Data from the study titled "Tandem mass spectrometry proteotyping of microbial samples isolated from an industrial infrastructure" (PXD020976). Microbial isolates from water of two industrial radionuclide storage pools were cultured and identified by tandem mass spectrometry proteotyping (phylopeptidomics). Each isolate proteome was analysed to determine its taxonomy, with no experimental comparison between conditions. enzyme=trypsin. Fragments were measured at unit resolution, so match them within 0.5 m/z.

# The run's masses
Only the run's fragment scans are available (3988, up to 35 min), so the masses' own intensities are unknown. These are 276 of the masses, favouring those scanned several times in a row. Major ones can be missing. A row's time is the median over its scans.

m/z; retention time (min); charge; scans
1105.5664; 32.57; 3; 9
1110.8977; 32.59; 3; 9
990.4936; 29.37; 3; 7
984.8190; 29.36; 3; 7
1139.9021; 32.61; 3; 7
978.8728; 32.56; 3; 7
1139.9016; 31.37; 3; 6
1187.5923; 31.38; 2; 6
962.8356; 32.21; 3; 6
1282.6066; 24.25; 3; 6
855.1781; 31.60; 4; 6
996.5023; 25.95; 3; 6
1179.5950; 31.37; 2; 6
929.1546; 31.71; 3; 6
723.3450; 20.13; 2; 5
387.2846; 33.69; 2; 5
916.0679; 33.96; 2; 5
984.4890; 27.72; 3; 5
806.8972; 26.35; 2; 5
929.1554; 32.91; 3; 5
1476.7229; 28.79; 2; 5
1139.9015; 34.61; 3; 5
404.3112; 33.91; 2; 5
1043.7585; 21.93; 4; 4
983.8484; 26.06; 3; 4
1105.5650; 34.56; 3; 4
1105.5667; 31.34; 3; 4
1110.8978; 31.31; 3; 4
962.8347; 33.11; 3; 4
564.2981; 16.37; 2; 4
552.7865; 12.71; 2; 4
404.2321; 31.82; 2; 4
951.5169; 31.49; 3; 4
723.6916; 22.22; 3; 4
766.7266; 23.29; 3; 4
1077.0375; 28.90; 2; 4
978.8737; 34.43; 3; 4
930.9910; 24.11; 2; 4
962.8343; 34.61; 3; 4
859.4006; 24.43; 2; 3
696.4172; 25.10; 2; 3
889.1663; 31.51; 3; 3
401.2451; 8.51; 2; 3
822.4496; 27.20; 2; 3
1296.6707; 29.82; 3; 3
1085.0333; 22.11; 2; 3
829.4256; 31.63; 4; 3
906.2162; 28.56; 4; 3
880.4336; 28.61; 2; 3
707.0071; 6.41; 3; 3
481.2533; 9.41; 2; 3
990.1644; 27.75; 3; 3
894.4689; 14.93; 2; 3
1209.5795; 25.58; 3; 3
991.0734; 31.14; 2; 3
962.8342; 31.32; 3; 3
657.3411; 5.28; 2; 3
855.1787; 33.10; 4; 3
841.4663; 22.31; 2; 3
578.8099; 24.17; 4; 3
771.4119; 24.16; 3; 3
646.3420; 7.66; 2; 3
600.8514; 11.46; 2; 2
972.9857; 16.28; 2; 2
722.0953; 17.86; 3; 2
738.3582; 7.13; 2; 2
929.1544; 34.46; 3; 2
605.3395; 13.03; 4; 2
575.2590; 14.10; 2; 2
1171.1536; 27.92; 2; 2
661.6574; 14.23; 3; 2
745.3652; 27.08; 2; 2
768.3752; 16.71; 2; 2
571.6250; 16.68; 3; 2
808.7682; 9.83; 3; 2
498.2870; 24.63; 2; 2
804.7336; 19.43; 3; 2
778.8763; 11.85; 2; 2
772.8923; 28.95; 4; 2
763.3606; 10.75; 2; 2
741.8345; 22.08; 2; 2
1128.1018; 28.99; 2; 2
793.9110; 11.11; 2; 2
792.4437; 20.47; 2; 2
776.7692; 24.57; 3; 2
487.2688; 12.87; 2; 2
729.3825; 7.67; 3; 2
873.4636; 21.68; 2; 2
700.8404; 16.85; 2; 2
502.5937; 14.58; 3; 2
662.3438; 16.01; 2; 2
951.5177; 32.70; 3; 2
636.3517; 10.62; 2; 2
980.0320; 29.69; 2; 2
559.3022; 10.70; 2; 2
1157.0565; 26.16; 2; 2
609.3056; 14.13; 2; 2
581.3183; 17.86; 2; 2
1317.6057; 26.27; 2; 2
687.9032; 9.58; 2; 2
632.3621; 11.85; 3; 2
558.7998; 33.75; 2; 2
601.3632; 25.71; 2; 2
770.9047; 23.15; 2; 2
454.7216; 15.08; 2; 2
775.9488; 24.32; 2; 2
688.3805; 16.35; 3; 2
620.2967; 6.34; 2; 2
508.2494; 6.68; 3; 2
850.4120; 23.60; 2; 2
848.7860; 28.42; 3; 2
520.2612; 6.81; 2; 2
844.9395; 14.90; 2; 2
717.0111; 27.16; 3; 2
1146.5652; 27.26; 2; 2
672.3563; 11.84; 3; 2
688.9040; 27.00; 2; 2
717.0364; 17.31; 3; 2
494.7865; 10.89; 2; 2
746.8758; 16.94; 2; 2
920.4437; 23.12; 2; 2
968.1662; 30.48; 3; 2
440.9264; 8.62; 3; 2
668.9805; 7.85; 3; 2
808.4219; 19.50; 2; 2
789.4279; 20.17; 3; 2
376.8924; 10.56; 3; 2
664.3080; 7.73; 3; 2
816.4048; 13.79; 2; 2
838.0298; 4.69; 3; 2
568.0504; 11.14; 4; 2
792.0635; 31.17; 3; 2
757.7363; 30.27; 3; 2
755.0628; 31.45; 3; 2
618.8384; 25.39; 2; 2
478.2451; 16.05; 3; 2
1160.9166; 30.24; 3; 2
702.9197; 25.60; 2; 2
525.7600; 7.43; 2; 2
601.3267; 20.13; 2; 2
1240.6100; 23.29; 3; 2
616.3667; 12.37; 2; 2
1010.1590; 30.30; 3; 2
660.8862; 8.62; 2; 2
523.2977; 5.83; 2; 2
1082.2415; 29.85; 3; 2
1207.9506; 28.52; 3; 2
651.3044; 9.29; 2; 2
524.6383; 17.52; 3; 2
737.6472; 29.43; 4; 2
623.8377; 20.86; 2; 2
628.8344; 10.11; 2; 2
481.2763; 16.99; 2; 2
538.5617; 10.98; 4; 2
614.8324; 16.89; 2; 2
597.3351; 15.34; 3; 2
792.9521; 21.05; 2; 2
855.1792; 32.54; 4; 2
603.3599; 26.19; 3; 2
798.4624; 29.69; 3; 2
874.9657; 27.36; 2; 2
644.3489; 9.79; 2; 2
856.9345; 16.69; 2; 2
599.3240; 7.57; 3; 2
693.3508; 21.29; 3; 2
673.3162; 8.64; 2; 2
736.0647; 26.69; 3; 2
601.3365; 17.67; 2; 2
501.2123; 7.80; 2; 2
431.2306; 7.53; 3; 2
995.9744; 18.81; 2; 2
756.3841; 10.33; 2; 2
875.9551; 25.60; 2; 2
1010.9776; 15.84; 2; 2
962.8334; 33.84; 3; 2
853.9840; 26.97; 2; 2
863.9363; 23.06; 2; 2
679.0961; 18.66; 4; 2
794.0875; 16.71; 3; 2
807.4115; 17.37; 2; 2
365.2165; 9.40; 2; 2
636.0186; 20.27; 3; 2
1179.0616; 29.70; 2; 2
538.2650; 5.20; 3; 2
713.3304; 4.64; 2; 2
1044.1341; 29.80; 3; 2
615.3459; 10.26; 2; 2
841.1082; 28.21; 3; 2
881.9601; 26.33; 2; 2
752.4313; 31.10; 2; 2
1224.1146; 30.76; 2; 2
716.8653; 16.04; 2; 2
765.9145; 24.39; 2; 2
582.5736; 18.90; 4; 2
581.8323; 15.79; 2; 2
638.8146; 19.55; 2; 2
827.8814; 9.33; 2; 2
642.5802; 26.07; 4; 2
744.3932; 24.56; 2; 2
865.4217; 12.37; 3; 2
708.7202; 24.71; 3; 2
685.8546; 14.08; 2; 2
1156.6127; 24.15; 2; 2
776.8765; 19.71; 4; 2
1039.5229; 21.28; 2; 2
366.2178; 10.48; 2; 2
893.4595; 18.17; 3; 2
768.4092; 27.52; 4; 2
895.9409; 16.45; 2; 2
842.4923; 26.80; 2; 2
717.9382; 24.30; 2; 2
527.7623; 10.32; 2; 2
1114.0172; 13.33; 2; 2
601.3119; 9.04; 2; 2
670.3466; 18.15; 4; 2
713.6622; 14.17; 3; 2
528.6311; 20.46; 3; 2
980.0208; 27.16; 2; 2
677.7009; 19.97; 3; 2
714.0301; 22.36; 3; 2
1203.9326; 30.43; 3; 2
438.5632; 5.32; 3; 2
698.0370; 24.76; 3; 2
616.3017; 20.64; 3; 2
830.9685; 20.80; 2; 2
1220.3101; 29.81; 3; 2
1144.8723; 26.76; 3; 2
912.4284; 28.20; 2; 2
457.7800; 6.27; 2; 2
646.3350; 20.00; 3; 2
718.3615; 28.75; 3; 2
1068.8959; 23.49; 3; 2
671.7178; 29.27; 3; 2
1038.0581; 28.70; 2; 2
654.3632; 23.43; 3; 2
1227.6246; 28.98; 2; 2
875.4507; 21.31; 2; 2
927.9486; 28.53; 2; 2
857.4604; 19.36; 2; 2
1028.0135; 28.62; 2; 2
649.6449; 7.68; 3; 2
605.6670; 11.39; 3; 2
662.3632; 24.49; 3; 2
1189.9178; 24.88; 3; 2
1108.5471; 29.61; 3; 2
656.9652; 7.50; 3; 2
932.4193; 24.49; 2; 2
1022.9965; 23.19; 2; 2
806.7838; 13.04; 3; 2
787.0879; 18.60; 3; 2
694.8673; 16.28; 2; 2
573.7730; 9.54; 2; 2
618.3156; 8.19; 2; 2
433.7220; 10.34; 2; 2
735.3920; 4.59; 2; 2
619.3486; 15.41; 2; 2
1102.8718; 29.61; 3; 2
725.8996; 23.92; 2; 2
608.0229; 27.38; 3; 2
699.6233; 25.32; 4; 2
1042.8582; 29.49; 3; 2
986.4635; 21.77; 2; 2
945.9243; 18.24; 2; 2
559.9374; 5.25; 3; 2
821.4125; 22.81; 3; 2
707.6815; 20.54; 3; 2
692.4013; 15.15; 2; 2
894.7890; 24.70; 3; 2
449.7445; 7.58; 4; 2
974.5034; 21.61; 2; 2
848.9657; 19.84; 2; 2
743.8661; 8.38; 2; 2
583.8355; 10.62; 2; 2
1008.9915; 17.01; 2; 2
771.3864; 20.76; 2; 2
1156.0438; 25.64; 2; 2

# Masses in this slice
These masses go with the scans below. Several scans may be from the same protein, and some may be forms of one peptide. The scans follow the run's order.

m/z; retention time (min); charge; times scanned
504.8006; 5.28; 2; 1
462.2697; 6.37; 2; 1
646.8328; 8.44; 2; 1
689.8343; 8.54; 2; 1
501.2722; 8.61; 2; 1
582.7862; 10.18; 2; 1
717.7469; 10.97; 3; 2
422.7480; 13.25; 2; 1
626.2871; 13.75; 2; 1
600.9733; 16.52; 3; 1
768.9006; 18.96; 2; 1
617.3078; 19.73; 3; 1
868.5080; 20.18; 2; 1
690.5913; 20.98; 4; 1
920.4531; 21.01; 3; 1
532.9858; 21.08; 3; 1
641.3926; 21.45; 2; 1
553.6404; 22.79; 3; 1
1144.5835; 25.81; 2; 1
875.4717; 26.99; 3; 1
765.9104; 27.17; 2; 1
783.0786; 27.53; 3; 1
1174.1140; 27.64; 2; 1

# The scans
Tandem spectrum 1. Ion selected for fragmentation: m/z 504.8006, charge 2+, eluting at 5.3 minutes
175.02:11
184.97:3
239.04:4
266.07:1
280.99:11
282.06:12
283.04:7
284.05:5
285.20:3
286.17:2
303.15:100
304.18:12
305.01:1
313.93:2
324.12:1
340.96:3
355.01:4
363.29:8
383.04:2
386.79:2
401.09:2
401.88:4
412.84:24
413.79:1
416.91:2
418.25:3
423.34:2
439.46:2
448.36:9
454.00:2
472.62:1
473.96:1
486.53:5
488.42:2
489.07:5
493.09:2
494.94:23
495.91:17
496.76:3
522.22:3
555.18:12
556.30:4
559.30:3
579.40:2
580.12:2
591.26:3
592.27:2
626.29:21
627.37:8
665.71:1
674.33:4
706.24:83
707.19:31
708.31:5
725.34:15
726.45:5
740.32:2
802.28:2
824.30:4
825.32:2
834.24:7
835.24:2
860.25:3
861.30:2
What each peak is:
- 175.02: y1 +R
- 303.15: y2 +K
- 418.25: y3 +D
- 555.18: y4 +H
- 626.29: y5 +A
- 725.34: y6 +V
- 363.29: y6++
- 824.30: y7 +V
- 412.84: y7++
- 448.36: y8++ +A
- 184.97: b2 +IA
- 284.05: b3 +V
- 591.26: b6 +VAH
- 706.24: b7 +D
- 834.24: b8 +K
- 556.30: y4 isotope
- 627.37: y5 isotope
- 707.19: b7 isotope
- 726.45: y6 isotope
- 825.32: y7 isotope
- 835.24: b8 isotope
Sequence: IAVVAHDKR
Conf.: 0.99
Protein: Transcription termination/antitermination protein NusA (nusA, A0A1C0XJZ6, Ralstonia pickettii)

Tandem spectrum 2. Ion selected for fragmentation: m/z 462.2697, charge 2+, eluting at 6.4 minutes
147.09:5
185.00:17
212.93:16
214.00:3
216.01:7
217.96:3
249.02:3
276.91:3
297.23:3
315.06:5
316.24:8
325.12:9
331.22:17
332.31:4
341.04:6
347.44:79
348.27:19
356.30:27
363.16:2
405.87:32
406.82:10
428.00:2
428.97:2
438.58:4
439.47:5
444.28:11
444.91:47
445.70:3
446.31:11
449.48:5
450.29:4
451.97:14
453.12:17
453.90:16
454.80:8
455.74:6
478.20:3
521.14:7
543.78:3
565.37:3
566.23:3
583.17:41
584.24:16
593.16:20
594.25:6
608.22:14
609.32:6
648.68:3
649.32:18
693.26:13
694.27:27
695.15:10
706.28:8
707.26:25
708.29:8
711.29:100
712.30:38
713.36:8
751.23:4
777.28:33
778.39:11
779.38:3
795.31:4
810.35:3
What each peak is:
- 147.09: y1 +K
- 217.96: y2 +A
- 331.22: y3 +L
- 583.17: y5 +HD
- 711.29: y6 +Q
- 356.30: y6++
- 810.35: y7 +V
- 405.87: y7++
- 212.93: b2 +LV
- 341.04: b3 +Q
- 478.20: b4 +H
- 593.16: b5 +D
- 706.28: b6 +L
- 777.28: b7 +A
- 693.26: y6-H2O
- 694.27: y6-NH3
- 185.00: a2
- 453.12: parent-H2O++
- 584.24: y5 isotope
- 594.25: b5 isotope
- 695.15: y6-NH3 isotope
- 712.30: y6 isotope
- 778.39: b7 isotope
Sequence: LVQHDLAK
Conf.: 0.99
Protein: Glutathione hydrolase proenzyme (ggt, A0ABM9IIR6, Ralstonia pickettii)

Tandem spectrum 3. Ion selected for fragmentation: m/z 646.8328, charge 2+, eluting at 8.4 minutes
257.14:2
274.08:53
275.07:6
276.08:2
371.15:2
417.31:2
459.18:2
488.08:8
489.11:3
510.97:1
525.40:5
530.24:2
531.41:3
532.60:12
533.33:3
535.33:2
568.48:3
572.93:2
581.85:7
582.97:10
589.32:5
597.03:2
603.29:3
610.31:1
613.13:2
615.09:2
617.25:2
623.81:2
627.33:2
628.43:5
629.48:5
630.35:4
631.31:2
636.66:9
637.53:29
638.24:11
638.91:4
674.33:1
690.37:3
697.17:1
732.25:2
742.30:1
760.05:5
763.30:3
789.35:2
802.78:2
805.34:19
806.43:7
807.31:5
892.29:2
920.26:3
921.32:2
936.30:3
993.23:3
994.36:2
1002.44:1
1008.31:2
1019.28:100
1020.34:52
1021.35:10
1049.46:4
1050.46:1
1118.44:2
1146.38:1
What each peak is:
- 274.08: y2 +VR
- 488.08: y4 +VD
- 603.29: y5 +D
- 582.97: y9++
- 690.37: b5
- 805.34: b6 +D
- 1019.28: b8 +VD
- 371.15: y3-H2O
- 533.33: a4
- 637.53: parent-H2O++
- 489.11: y4 isotope
- 806.43: b6 isotope
- 1020.34: b8 isotope
Sequence: KRFEEDVDVR
Conf.: 0.99
Protein: Transcription termination/antitermination protein NusA (nusA, A0A1C0XJZ6, Ralstonia pickettii)

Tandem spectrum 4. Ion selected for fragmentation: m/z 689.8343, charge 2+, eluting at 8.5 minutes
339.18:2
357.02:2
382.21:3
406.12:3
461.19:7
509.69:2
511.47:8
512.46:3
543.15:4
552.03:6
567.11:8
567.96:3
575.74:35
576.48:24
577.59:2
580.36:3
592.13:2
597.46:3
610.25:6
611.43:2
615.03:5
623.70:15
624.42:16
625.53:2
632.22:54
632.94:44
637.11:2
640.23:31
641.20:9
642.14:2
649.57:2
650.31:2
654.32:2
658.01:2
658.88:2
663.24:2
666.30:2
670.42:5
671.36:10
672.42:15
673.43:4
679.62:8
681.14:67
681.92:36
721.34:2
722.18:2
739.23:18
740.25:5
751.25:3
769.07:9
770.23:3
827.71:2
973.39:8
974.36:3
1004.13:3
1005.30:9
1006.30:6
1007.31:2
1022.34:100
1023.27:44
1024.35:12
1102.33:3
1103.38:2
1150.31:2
What each peak is:
- 406.12: y4
- 543.15: y5 +H
- 640.23: y6 +P
- 769.07: y7 +E
- 1022.34: y10 +PGV
- 1150.31: y11 +K
- 575.74: y11++
- 632.22: y12++ +I
- 357.02: b3 +DIK
- 610.25: b6 +PGV
- 739.23: b7 +E
- 973.39: b9 +PH
- 1102.33: b10 +E
- 751.25: y7-H2O
- 1005.30: y10-NH3
- 721.34: b7-H2O
- 681.14: parent-H2O++
- 611.43: b6 isotope
- 641.20: y6 isotope
- 740.25: b7 isotope
- 770.23: y7 isotope
- 974.36: b9 isotope
- 1006.30: y10-NH3 isotope
- 1023.27: y10 isotope
- 1103.38: b10 isotope
Sequence: DIKPGVEPHEGSN
Conf.: 0.99
Protein: Glutathione hydrolase proenzyme (ggt, A0ABM9IIR6, Ralstonia pickettii)

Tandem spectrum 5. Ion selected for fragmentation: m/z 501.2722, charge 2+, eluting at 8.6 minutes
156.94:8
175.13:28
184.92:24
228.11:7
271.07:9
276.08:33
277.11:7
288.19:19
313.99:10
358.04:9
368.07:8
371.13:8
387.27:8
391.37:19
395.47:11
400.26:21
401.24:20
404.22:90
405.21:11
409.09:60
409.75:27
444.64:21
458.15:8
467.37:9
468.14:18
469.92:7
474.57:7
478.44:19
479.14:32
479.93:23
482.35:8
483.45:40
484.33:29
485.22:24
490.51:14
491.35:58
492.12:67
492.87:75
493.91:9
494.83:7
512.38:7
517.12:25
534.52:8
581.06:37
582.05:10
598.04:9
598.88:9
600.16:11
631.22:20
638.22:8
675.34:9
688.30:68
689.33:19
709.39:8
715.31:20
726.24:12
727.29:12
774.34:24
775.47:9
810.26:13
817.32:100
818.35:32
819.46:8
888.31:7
What each peak is:
- 175.13: y1 +R
- 276.08: y2 +T
- 404.22: y3 +Q
- 517.12: y4 +I
- 631.22: y5 +N
- 688.30: y6 +G
- 817.32: y7 +E
- 409.09: y7++
- 888.31: y8 +A
- 444.64: y8++
- 184.92: b2 +LA
- 313.99: b3 +E
- 371.13: b4 +G
- 726.24: b7 +NIQ
- 468.14: b5-NH3
- 810.26: b8-NH3
- 156.94: a2 or y1-H2O
- 492.12: parent-H2O++
- 405.21: y3 isotope
- 689.33: y6 isotope
- 818.35: y7 isotope
Sequence: LAEGNIQTR
Conf.: 0.99
Protein: Transcription termination/antitermination protein NusA (nusA, A0A1C0XJZ6, Ralstonia pickettii)

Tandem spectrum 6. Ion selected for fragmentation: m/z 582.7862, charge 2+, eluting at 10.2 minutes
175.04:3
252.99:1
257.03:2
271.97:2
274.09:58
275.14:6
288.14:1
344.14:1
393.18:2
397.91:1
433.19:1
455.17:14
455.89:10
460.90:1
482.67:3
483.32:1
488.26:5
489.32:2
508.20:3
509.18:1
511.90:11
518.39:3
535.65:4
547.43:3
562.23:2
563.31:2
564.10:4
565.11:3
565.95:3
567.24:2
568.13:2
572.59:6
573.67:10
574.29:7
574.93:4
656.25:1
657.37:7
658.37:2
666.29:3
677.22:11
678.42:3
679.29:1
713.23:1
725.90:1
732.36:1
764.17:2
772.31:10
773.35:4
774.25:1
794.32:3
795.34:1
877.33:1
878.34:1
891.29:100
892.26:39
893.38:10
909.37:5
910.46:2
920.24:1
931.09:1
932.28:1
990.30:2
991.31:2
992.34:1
Compared with scan 3, the neutral mass is about 128.09 Da lighter. Shared peaks include that scan's y2 and y4. Moved by the same mass: that scan's b5 to 562.23 (b4 here), b6 to 677.22 (b5 here), b8 to 891.29 (b7 here).
What each peak is:
- 175.04: y1 +R
- 274.09: y2 +V
- 488.26: y4 +VD
- 562.23: b4
- 677.22: b5 +D
- 891.29: b7 +VD
- 257.03: y2-NH3
- 573.67: parent-H2O++
- 489.32: y4 isotope
- 892.26: b7 isotope
Sequence: RFEEDVDVR
Conf.: 0.95
Protein: Transcription termination/antitermination protein NusA (nusA, A0A1C0XJZ6, Ralstonia pickettii)

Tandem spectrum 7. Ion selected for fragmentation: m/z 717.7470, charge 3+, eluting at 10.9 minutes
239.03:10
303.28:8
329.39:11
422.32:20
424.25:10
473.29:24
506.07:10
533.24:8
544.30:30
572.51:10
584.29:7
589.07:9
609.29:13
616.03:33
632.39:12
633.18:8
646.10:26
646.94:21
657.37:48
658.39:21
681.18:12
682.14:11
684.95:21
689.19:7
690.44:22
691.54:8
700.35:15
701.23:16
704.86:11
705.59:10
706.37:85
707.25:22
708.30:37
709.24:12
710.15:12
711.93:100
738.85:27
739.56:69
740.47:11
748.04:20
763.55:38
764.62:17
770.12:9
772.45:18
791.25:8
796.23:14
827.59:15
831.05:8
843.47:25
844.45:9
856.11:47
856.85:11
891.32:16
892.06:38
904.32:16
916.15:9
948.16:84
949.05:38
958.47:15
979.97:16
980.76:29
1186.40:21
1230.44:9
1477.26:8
What each peak is: no assignments
Sequence: no peptide assigned

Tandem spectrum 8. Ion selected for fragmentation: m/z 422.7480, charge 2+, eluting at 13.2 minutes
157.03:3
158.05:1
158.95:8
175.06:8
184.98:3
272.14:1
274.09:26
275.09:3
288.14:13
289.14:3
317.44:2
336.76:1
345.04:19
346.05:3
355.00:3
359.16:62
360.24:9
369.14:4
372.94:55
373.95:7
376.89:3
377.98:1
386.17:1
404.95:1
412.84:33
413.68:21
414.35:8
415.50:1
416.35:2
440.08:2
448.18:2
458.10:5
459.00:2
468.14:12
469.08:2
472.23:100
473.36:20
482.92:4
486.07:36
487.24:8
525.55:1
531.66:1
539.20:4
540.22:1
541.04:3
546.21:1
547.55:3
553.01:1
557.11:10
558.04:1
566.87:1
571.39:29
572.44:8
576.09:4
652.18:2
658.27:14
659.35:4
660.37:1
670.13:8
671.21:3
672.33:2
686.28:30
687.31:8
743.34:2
What each peak is:
- 175.06: y1 +R
- 288.14: y2 +I
- 359.16: y3 +A
- 472.23: y4 +I
- 571.39: y5 +V
- 686.28: y6 +D
- 158.95: b2 +TG
- 274.09: b3 +D
- 372.94: b4 +V
- 486.07: b5 +I
- 557.11: b6 +A
- 670.13: b7 +I
- 157.03: y1-H2O
- 355.00: b4-H2O
- 468.14: b5-H2O
- 539.20: b6-H2O
- 652.18: b7-H2O
- 345.04: a4
- 360.24: y3 isotope
- 373.95: b4 isotope
- 469.08: b5-H2O isotope
- 473.36: y4 isotope
- 487.24: b5 isotope
- 540.22: b6-H2O isotope
- 558.04: b6 isotope
- 572.44: y5 isotope
- 671.21: b7 isotope
- 687.31: y6 isotope
Sequence: TGDVIAIR
Conf.: 0.99
Protein: Small ribosomal subunit protein uS4 (rpsD, A0A1C0XEV8, Ralstonia pickettii)

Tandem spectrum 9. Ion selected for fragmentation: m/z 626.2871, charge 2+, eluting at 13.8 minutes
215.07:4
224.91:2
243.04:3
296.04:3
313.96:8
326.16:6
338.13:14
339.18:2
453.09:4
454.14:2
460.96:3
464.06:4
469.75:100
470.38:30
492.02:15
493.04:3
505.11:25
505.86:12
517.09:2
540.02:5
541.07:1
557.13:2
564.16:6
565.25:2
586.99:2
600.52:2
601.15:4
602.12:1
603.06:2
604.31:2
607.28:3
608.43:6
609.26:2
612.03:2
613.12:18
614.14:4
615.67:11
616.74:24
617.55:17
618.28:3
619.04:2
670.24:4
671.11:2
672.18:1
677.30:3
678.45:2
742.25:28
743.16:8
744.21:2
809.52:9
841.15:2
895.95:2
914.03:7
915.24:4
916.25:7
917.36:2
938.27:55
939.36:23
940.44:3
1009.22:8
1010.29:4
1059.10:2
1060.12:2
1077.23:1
What each peak is:
- 338.13: y2 +YR
- 453.09: y3 +D
- 613.12: y4 +C[Carbamidomethyl]
- 742.25: y5 +E
- 938.27: y7 +PV
- 469.75: y7++
- 1009.22: y8 +A
- 505.11: y8++
- 243.04: b2 +EL
- 313.96: b3 +A
- 296.04: b3-H2O
- 492.02: b5-H2O
- 215.07: a2
- 493.04: b5-H2O isotope
- 614.14: y4 isotope
- 743.16: y5 isotope
- 939.36: y7 isotope
- 1010.29: y8 isotope
Sequence: ELAPVEC[Carbamidomethyl]DYR
Conf.: 0.99
Protein: Glutathione hydrolase proenzyme (ggt, A0ABM9IIR6, Ralstonia pickettii)

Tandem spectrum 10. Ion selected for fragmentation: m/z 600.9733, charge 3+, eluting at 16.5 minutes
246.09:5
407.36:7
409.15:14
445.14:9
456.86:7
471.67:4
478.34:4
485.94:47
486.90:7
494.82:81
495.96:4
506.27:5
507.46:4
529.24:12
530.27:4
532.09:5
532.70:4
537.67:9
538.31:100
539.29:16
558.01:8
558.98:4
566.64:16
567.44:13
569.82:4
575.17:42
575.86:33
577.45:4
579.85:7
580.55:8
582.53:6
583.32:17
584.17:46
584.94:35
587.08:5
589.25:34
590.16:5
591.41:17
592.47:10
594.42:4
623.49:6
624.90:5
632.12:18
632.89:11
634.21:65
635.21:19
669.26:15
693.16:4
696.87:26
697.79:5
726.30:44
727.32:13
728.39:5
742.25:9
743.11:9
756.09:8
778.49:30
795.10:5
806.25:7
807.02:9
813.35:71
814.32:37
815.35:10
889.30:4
What each peak is:
- 246.09: y2 +AR
- 409.15: y3 +Y
- 669.26: y5 +ME
- 726.30: y6 +G
- 813.35: y7 +S
- 584.17: y11++
- 478.34: b5
- 445.14: b10++
- 494.82: b11++ +V
- 566.64: b13++ +SG
- 696.87: b15++ +ME
- 778.49: b16++ +Y
- 485.94: b11-H2O++
- 529.24: b12-H2O++
- 558.01: b13-H2O++
- 538.31: y4 or b12++
- 634.21: y12++ or b7
- 727.32: y6 isotope
- 814.32: y7 isotope
Sequence: GHLAVGVPGTVSGMEYAR
Conf.: 0.99
Protein: Glutathione hydrolase proenzyme (ggt, A0ABM9IIR6, Ralstonia pickettii)

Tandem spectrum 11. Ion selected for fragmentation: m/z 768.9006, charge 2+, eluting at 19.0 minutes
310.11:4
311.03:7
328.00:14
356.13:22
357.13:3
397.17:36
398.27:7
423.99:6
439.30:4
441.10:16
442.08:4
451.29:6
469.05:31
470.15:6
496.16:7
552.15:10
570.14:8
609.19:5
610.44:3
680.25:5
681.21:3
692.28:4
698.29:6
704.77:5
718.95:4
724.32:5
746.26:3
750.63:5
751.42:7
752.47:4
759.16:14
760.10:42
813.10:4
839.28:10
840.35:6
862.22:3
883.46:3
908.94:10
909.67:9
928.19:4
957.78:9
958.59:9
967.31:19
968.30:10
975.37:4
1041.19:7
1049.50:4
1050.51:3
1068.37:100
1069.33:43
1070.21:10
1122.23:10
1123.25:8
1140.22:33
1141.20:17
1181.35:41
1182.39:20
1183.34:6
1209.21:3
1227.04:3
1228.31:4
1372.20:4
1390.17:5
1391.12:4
What each peak is:
- 310.11: y2 +YK
- 397.17: y3 +S
- 496.16: y4 +V
- 609.19: y5 +L
- 724.32: y6 +D
- 839.28: y7 +D
- 967.31: y8 +Q
- 1068.37: y9 +T
- 1181.35: y10 +I
- 704.77: y13++ +GGL
- 356.13: b5
- 469.05: b6 +I
- 570.14: b7 +T
- 698.29: b8 +Q
- 813.10: b9 +D
- 928.19: b10 +D
- 1041.19: b11 +L
- 1140.22: b12 +V
- 451.29: b6-H2O
- 552.15: b7-H2O
- 680.25: b8-H2O
- 328.00: a5
- 441.10: a6
- 760.10: parent-H2O++
- 357.13: b5 isotope
- 398.27: y3 isotope
- 470.15: b6 isotope
- 840.35: y7 isotope
- 968.30: y8 isotope
- 1069.33: y9 isotope
- 1141.20: b12 isotope
- 1182.39: y10 isotope
Sequence: AGGGLITQDDLVSYK
Conf.: 0.99
Protein: Glutathione hydrolase proenzyme (ggt, A0ABM9IIR6, Ralstonia pickettii)

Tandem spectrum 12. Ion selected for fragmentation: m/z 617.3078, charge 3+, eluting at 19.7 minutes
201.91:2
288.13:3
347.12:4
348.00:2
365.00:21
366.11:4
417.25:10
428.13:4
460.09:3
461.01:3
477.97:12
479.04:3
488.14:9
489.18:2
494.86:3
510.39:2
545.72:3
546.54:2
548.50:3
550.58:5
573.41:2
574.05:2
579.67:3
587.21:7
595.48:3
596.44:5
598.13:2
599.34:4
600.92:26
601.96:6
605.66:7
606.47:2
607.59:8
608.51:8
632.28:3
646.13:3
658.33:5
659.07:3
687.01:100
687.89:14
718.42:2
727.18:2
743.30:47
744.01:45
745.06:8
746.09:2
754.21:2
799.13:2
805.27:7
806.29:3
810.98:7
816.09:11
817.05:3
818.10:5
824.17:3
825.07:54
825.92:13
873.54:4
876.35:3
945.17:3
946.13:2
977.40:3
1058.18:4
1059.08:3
What each peak is:
- 494.86: y8++
- 600.92: y10++ +PD
- 658.33: y11++ +D
- 687.01: y12++ +G
- 743.30: y13++ +L
- 825.07: y14++ +Y
- 365.00: b3 +NSY
- 477.97: b4 +L
- 816.09: y14-H2O++
- 347.12: b3-H2O
- 632.28: b6-H2O
- 366.11: b3 isotope
- 479.04: b4 isotope
Sequence: NSYLGDPDFVKNPLDR
Conf.: 0.90
Protein: Glutathione hydrolase proenzyme (ggt, A0ABM9IIR6, Ralstonia pickettii)

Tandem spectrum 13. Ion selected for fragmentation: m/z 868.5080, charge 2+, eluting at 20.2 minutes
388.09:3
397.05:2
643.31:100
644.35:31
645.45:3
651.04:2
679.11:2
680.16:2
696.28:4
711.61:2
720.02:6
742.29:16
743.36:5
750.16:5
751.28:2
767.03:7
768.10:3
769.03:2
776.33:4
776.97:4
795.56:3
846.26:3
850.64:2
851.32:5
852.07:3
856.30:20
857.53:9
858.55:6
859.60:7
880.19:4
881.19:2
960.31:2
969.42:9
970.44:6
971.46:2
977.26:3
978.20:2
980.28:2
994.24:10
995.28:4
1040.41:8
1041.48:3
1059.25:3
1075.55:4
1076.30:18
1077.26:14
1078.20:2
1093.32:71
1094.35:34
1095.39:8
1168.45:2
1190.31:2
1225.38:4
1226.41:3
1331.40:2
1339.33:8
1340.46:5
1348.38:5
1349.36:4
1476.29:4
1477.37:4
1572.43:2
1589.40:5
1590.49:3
What each peak is:
- 388.09: y3 +QIK
- 643.31: y6 +PSA
- 742.29: y7 +V
- 856.30: y8 +N
- 969.42: y9 +L
- 1040.41: y10 +A
- 1225.38: y12 +GQ
- 776.33: y15++ +LVN
- 397.05: b4
- 696.28: b7 +NGQ
- 880.19: b9 +AL
- 994.24: b10 +N
- 1093.32: b11 +V
- 1348.38: b14 +PSA
- 679.11: b7-NH3
- 750.16: b8-NH3
- 977.26: b10-NH3
- 1075.55: b11-H2O
- 1076.30: b11-NH3
- 644.35: y6 isotope
- 743.36: y7 isotope
- 751.28: b8-NH3 isotope
- 881.19: b9 isotope
- 970.44: y9 isotope
- 978.20: b10-NH3 isotope
- 995.28: b10 isotope
- 1041.48: y10 isotope
- 1077.26: b11-NH3 isotope
- 1094.35: b11 isotope
- 1226.41: y12 isotope
- 1349.36: b14 isotope
Sequence: AILVNGQALNVPSAQIK
Conf.: 0.99
Protein: Small ribosomal subunit protein uS4 (rpsD, A0A1C0XEV8, Ralstonia pickettii)

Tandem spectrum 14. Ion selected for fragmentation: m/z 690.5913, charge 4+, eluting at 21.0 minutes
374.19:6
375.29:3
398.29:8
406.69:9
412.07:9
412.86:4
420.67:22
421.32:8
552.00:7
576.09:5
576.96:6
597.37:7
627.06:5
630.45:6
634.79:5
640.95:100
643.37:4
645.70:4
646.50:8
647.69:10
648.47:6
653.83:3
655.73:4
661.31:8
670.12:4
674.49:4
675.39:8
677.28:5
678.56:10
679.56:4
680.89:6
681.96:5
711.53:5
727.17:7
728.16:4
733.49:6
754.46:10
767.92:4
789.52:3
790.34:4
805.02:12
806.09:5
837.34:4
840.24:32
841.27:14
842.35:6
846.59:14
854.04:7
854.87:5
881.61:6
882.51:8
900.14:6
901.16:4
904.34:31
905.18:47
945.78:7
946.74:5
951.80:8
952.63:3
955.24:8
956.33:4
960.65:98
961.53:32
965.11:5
What each peak is:
- 905.18: y8
- 647.69: y11++ +EPY
- 754.46: y13++ +NV
- 805.02: y14++ +T
- 960.65: y17++ +PDV
- 640.95: y17+++
- 678.56: y18+++ +L
- 840.24: b6
- 420.67: b6++
- 846.59: b14++
- 841.27: b6 isotope
Sequence: FHQQWLPDVTNVEPYALSDDTRK
Conf.: 0.90
Protein: Glutathione hydrolase proenzyme (ggt, A0ABM9IIR6, Ralstonia pickettii)

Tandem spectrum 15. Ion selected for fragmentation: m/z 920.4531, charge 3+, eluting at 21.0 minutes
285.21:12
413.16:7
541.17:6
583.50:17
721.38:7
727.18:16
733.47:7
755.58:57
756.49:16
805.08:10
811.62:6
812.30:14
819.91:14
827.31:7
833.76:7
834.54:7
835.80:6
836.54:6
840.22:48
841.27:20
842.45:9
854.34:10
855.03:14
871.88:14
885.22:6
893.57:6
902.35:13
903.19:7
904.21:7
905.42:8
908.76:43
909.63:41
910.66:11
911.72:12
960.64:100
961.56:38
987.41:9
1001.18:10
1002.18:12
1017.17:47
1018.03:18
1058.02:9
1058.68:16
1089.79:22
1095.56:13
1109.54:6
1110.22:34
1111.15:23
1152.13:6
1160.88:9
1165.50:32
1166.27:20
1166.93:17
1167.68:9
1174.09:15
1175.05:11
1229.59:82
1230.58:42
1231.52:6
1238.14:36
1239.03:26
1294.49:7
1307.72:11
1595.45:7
Same neutral mass as scan 14, in a different charge state and at about the same time. Recurring here: scan 14's b6, y8, y14++ and y17++.
What each peak is:
- 721.38: y6
- 834.54: y7 +L
- 905.42: y8 +A
- 1165.50: y10 +PY
- 583.50: y10++
- 1294.49: y11 +E
- 805.08: y14++ +TNV
- 854.34: y15++ +V
- 911.72: y16++ +D
- 960.64: y17++ +P
- 1017.17: y18++ +L
- 1110.22: y19++ +W
- 1174.09: y20++ +Q
- 1238.14: y21++ +Q
- 413.16: b3 +FHQ
- 541.17: b4 +Q
- 727.18: b5 +W
- 840.22: b6 +L
- 733.47: b12++
- 871.88: b22+++
- 812.30: a6
- 285.21: b2 or y2-H2O
- 841.27: b6 isotope
Sequence: FHQQWLPDVTNVEPYALSDDTRK
Conf.: 0.99
Protein: Glutathione hydrolase proenzyme (ggt, A0ABM9IIR6, Ralstonia pickettii)

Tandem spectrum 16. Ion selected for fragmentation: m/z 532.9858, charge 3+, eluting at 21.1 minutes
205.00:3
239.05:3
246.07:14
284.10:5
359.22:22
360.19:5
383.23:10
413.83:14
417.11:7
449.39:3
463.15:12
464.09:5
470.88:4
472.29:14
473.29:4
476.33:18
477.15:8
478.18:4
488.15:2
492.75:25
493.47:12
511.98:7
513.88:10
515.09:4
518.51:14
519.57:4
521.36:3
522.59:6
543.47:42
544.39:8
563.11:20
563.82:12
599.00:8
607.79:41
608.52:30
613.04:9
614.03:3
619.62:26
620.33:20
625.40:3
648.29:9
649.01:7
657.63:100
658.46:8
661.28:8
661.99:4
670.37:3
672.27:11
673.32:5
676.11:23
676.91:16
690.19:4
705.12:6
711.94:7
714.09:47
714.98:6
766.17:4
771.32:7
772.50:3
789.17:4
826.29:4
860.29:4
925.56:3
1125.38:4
What each peak is:
- 246.07: y2 +AR
- 359.22: y3 +L
- 472.29: y4 +L
- 672.27: y6 +EA
- 771.32: y7 +V
- 492.75: y9++ +GR
- 607.79: y11++ +ET
- 657.63: y12++ +V
- 714.09: y13++ +I
- 476.33: y13+++
- 284.10: b3 +GLI
- 383.23: b4 +V
- 670.37: b7 +ETG
- 413.83: b8++ +R
- 925.56: b9 +V
- 463.15: b9++
- 563.11: b11++ +EA
- 619.62: b12++ +L
- 711.94: b14++ +LA
- 543.47: y5 or y10++
- 360.19: y3 isotope
- 473.29: y4 isotope
- 673.32: y6 isotope
- 772.50: y7 isotope
Sequence: GLIVETGRVEALLAR
Conf.: 0.99
Protein: Transcription termination/antitermination protein NusA (nusA, A0A1C0XJZ6, Ralstonia pickettii)

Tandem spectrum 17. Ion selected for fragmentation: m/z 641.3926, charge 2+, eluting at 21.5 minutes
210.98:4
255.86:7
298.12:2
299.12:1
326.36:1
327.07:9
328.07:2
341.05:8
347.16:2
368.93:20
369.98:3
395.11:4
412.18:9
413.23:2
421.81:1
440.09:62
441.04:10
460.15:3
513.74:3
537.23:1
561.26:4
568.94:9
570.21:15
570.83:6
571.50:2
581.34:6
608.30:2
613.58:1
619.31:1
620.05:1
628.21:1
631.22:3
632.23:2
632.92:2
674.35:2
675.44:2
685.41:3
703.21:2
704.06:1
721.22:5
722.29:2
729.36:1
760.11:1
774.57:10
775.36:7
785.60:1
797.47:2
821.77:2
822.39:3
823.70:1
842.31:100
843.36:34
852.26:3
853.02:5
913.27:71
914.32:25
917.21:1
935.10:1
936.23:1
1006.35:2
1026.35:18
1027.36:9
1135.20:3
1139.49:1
What each peak is:
- 347.16: y3 +AEK
- 460.15: y4 +L
- 842.31: y8
- 913.27: y9 +A
- 1026.35: y10 +I
- 513.74: y10++
- 570.21: y11++ +L
- 255.86: b3 +AAL
- 368.93: b4 +I
- 440.09: b5 +A
- 721.22: b8 +PAI
- 822.39: b9 +T
- 1006.35: b11 +LA
- 341.05: a4
- 412.18: a5
- 369.98: b4 isotope
- 441.04: b5 isotope
- 722.29: b8 isotope
- 843.36: y8 isotope
- 914.32: y9 isotope
- 1027.36: y10 isotope
Sequence: AALIAPAITLAEK
Conf.: 0.99
Protein: Glutathione hydrolase proenzyme (ggt, A0ABM9IIR6, Ralstonia pickettii)

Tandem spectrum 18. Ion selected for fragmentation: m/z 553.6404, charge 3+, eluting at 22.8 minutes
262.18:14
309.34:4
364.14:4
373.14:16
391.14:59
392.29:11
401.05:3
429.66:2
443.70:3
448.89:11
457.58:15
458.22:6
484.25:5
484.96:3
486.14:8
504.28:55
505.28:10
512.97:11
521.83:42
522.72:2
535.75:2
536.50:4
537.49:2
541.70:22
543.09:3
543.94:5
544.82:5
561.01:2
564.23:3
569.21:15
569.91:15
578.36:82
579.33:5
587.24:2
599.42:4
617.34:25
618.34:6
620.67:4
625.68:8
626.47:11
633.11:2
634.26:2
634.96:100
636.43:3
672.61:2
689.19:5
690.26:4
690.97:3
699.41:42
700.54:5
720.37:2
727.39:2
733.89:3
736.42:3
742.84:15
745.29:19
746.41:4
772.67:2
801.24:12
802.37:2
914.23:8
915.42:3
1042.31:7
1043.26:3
What each peak is:
- 262.18: y2 +SR
- 391.14: y3 +E
- 504.28: y4 +L
- 617.34: y5 +L
- 745.29: y6 +Q
- 429.66: y7++ +L
- 458.22: b5
- 587.24: b6 +E
- 801.24: b8 +TL
- 914.23: b9 +L
- 457.58: b9++
- 521.83: b10++ +Q
- 578.36: b11++ +L
- 634.96: b12++ +L
- 699.41: b13++ +E
- 742.84: b14++ +S
- 727.39: y6-H2O
- 448.89: b9-H2O++
- 512.97: b10-H2O++
- 625.68: b12-H2O++
- 486.14: y8++ or y4-H2O
- 569.21: b6-H2O or b11-H2O++
- 392.29: y3 isotope
- 505.28: y4 isotope
- 618.34: y5 isotope
- 746.41: y6 isotope
- 802.37: b8 isotope
- 915.42: b9 isotope
Sequence: KGNTGETLLQLLESR
Conf.: 0.99
Protein: Small ribosomal subunit protein uS4 (rpsD, A0A1C0XEV8, Ralstonia pickettii)

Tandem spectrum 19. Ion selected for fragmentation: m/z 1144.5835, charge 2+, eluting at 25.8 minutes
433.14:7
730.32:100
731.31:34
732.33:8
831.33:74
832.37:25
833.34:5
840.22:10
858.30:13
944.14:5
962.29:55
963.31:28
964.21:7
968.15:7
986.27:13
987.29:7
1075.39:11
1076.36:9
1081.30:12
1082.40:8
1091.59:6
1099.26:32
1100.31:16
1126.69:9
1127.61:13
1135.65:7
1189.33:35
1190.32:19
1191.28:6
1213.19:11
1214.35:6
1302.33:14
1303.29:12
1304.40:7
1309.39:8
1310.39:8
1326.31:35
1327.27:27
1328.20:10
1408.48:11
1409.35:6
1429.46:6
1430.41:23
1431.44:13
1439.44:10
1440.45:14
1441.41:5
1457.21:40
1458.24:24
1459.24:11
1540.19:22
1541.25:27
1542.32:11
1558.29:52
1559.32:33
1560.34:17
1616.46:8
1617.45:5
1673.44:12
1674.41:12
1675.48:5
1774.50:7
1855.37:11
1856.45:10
What each peak is:
- 433.14: y4
- 730.32: y7 +PAE
- 831.33: y8 +T
- 962.29: y9 +M
- 1075.39: y10 +I
- 1189.33: y11 +N
- 1302.33: y12 +I
- 1430.41: y13 +Q
- 1616.46: y14 +W
- 1673.44: y15 +G
- 1774.50: y16 +T
- 858.30: b8
- 986.27: b9 +Q
- 1099.26: b10 +I
- 1213.19: b11 +N
- 1326.31: b12 +I
- 840.22: b8-H2O
- 968.15: b9-H2O
- 1081.30: b10-H2O
- 1309.39: b12-NH3
- 1439.44: b13-H2O
- 1440.45: b13-NH3
- 1429.46: a13
- 1135.65: parent-H2O++
- 731.31: y7 isotope
- 832.37: y8 isotope
- 963.31: y9 isotope
- 987.29: b9 isotope
- 1076.36: y10 isotope
- 1100.31: b10 isotope
- 1190.32: y11 isotope
- 1214.35: b11 isotope
- 1303.29: y12 isotope
- 1310.39: b12-NH3 isotope
- 1327.27: b12 isotope
- 1431.44: y13 isotope
- 1441.41: b13-NH3 isotope
- 1617.45: y14 isotope
- 1674.41: y15 isotope
Sequence: LASELTGWQINIMTPAESAQK
Conf.: 0.99
Protein: Transcription termination/antitermination protein NusA (nusA, A0A1C0XJZ6, Ralstonia pickettii)

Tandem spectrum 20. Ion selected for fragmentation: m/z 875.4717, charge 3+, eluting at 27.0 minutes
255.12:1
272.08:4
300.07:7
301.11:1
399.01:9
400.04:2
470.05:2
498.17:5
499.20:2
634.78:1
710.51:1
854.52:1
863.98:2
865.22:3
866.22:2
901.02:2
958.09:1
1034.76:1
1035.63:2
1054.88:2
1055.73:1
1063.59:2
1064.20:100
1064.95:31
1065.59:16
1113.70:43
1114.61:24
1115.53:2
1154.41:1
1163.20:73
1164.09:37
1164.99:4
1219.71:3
What each peak is:
- 865.22: y15++
- 1064.20: y19++
- 1113.70: y20++ +V
- 1163.20: y21++ +V
- 1219.71: y22++ +L
- 300.07: b2 +WL
- 399.01: b3 +V
- 498.17: b4 +V
- 1065.59: b19++
- 272.08: a2
- 400.04: b3 isotope
- 499.20: b4 isotope
Sequence: WLVVPDDAGLQEPDKQILLFEAK
Conf.: 0.90
Protein: Transcription termination/antitermination protein NusA (nusA, A0A1C0XJZ6, Ralstonia pickettii)

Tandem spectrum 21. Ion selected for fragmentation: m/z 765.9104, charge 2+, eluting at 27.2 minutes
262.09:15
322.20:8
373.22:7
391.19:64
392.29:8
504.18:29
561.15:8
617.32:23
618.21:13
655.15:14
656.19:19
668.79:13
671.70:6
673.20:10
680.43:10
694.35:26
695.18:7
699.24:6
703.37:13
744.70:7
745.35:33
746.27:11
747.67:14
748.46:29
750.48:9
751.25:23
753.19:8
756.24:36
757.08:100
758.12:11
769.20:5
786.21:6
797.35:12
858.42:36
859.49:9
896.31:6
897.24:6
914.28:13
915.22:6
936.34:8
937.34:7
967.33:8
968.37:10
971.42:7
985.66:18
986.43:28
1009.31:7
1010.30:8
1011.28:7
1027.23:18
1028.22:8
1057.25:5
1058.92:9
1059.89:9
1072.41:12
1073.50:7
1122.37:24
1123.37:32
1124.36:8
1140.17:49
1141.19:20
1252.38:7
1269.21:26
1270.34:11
Against scan 18, this peptide measures about 128.09 Da lighter. Shared peaks include that scan's y2, y3, y4, y5 and y6. Moved by the same mass: scan 18's b8 to 673.20 (b7 here), b9 to 786.21 (b8 here).
What each peak is:
- 262.09: y2 +SR
- 391.19: y3 +E
- 504.18: y4 +L
- 617.32: y5 +L
- 745.35: y6 +Q
- 858.42: y7 +L
- 971.42: y8 +L
- 1072.41: y9 +T
- 680.43: y12++ +TGE
- 673.20: b7
- 786.21: b8 +L
- 914.28: b9 +Q
- 373.22: y3-H2O
- 655.15: b7-H2O
- 656.19: b7-NH3
- 769.20: b8-NH3
- 896.31: b9-H2O
- 897.24: b9-NH3
- 1009.31: b10-H2O
- 1010.30: b10-NH3
- 1252.38: b12-NH3
- 757.08: parent-H2O++
- 392.29: y3 isotope
- 746.27: y6 isotope
- 859.49: y7 isotope
- 915.22: b9 isotope
- 1073.50: y9 isotope
Sequence: GNTGETLLQLLESR
Conf.: 0.99
Protein: Small ribosomal subunit protein uS4 (rpsD, A0A1C0XEV8, Ralstonia pickettii)

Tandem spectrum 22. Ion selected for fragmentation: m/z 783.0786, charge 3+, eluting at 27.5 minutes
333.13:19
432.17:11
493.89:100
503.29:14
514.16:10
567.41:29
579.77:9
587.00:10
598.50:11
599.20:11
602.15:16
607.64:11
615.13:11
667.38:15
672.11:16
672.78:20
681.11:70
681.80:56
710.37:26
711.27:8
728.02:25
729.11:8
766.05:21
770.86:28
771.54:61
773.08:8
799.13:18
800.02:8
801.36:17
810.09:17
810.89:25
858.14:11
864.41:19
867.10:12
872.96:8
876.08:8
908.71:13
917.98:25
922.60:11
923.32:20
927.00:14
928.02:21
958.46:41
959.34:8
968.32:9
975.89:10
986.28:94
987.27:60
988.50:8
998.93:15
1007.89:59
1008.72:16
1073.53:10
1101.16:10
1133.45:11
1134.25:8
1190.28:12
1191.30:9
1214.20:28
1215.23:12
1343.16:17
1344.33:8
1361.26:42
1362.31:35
What each peak is:
- 602.15: y6
- 986.28: y9 +PTW
- 493.89: y9++
- 1133.45: y10 +F
- 1190.28: y11 +G
- 710.37: y13++ +QT
- 810.09: y15++ +AE
- 867.10: y16++ +L
- 615.13: b6
- 728.02: b7 +L
- 799.13: b8 +A
- 928.02: b9 +E
- 1214.20: b12 +QTG
- 607.64: b12++
- 1361.26: b13 +F
- 681.11: b13++
- 872.96: b16++ +PTW
- 922.60: b17++ +V
- 958.46: b18++ +A
- 1007.89: b19++ +V
- 1101.16: b21++ +DA
- 598.50: b12-H2O++
- 672.11: b13-H2O++
- 729.11: b7 isotope
- 800.02: b8 isotope
- 987.27: y9 isotope
- 1134.25: y10 isotope
- 1191.30: y11 isotope
- 1215.23: b12 isotope
- 1362.31: b13 isotope
Sequence: IAESLTLAEQTGFPTWVAVDAK
Conf.: 0.99
Protein: Small ribosomal subunit protein uS4 (rpsD, A0A1C0XEV8, Ralstonia pickettii)

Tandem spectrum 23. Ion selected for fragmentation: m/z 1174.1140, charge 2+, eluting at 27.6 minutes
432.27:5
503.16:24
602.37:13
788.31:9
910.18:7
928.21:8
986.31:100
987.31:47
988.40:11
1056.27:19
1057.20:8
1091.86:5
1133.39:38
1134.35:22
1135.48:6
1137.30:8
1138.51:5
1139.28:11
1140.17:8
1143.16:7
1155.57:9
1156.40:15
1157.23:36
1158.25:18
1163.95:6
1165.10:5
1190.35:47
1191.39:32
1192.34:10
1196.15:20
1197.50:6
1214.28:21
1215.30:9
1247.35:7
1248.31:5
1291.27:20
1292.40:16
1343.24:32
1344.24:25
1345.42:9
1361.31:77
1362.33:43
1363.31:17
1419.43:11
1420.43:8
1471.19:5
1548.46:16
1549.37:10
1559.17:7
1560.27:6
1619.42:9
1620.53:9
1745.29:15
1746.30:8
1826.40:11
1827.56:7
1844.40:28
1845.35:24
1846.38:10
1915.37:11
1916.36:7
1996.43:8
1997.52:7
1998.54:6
Same neutral mass as scan 22, in a different charge state and at about the same time. The peaks in common include that scan's b9, b12, b13, y6, y9, y10 and y11.
What each peak is:
- 503.16: y5
- 602.37: y6 +V
- 788.31: y7 +W
- 986.31: y9 +PT
- 1133.39: y10 +F
- 1190.35: y11 +G
- 1291.27: y12 +T
- 1419.43: y13 +Q
- 1548.46: y14 +E
- 1619.42: y15 +A
- 928.21: b9
- 1056.27: b10 +Q
- 1157.23: b11 +T
- 1214.28: b12 +G
- 1361.31: b13 +F
- 910.18: b9-H2O
- 1139.28: b11-H2O
- 1197.50: b12-NH3
- 987.31: y9 isotope
- 1057.20: b10 isotope
- 1134.35: y10 isotope
- 1140.17: b11-H2O isotope
- 1158.25: b11 isotope
- 1191.39: y11 isotope
- 1215.30: b12 isotope
- 1292.40: y12 isotope
- 1362.33: b13 isotope
- 1420.43: y13 isotope
- 1549.37: y14 isotope
- 1620.53: y15 isotope
Sequence: IAESLTLAEQTGFPTWVAVDAK
Conf.: 0.99
Protein: Small ribosomal subunit protein uS4 (rpsD, A0A1C0XEV8, Ralstonia pickettii)

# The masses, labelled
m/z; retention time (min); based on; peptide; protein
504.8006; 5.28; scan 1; IAVVAHDKR; nusA
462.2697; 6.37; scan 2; LVQHDLAK; ggt
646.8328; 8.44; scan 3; KRFEEDVDVR; nusA
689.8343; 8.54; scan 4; DIKPGVEPHEGSN; ggt
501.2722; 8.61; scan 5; LAEGNIQTR; nusA
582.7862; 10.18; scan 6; RFEEDVDVR; nusA
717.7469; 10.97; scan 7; not assigned; -
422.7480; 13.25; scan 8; TGDVIAIR; rpsD
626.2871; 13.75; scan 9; ELAPVEC[Carbamidomethyl]DYR; ggt
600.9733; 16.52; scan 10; GHLAVGVPGTVSGMEYAR; ggt
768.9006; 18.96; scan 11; AGGGLITQDDLVSYK; ggt
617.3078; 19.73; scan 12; NSYLGDPDFVKNPLDR; ggt
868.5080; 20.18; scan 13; AILVNGQALNVPSAQIK; rpsD
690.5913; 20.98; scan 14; FHQQWLPDVTNVEPYALSDDTRK; ggt
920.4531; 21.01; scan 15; FHQQWLPDVTNVEPYALSDDTRK; ggt
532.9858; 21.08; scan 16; GLIVETGRVEALLAR; nusA
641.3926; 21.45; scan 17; AALIAPAITLAEK; ggt
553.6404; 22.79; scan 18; KGNTGETLLQLLESR; rpsD
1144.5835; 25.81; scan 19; LASELTGWQINIMTPAESAQK; nusA
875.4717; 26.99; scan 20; WLVVPDDAGLQEPDKQILLFEAK; nusA
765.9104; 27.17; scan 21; GNTGETLLQLLESR; rpsD
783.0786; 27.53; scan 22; IAESLTLAEQTGFPTWVAVDAK; rpsD
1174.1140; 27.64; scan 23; IAESLTLAEQTGFPTWVAVDAK; rpsD

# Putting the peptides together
- Scans 1, 3, 5, 6, 16, 19 and 20: 7 peptides of Transcription termination/antitermination protein NusA (nusA, A0A1C0XJZ6, Ralstonia pickettii). These scans cover residues 37-46, 62-84, 152-166, 238-246, 329-349 and 448-456 of its 491 residues.
- Scans 2, 4, 9, 10, 11, 12, 14, 15 and 17: 8 peptides of Glutathione hydrolase proenzyme (ggt, A0ABM9IIR6, Ralstonia pickettii). These scans cover residues 129-146, 155-167, 209-216, 244-258, 261-270, 325-340, 364-376 and 500-522 of its 576 residues.
- Scans 8, 13, 18, 21, 22 and 23: 5 peptides of Small ribosomal subunit protein uS4 (rpsD, A0A1C0XEV8, Ralstonia pickettii). These scans cover residues 84-98, 123-147 and 156-177 of its 207 residues.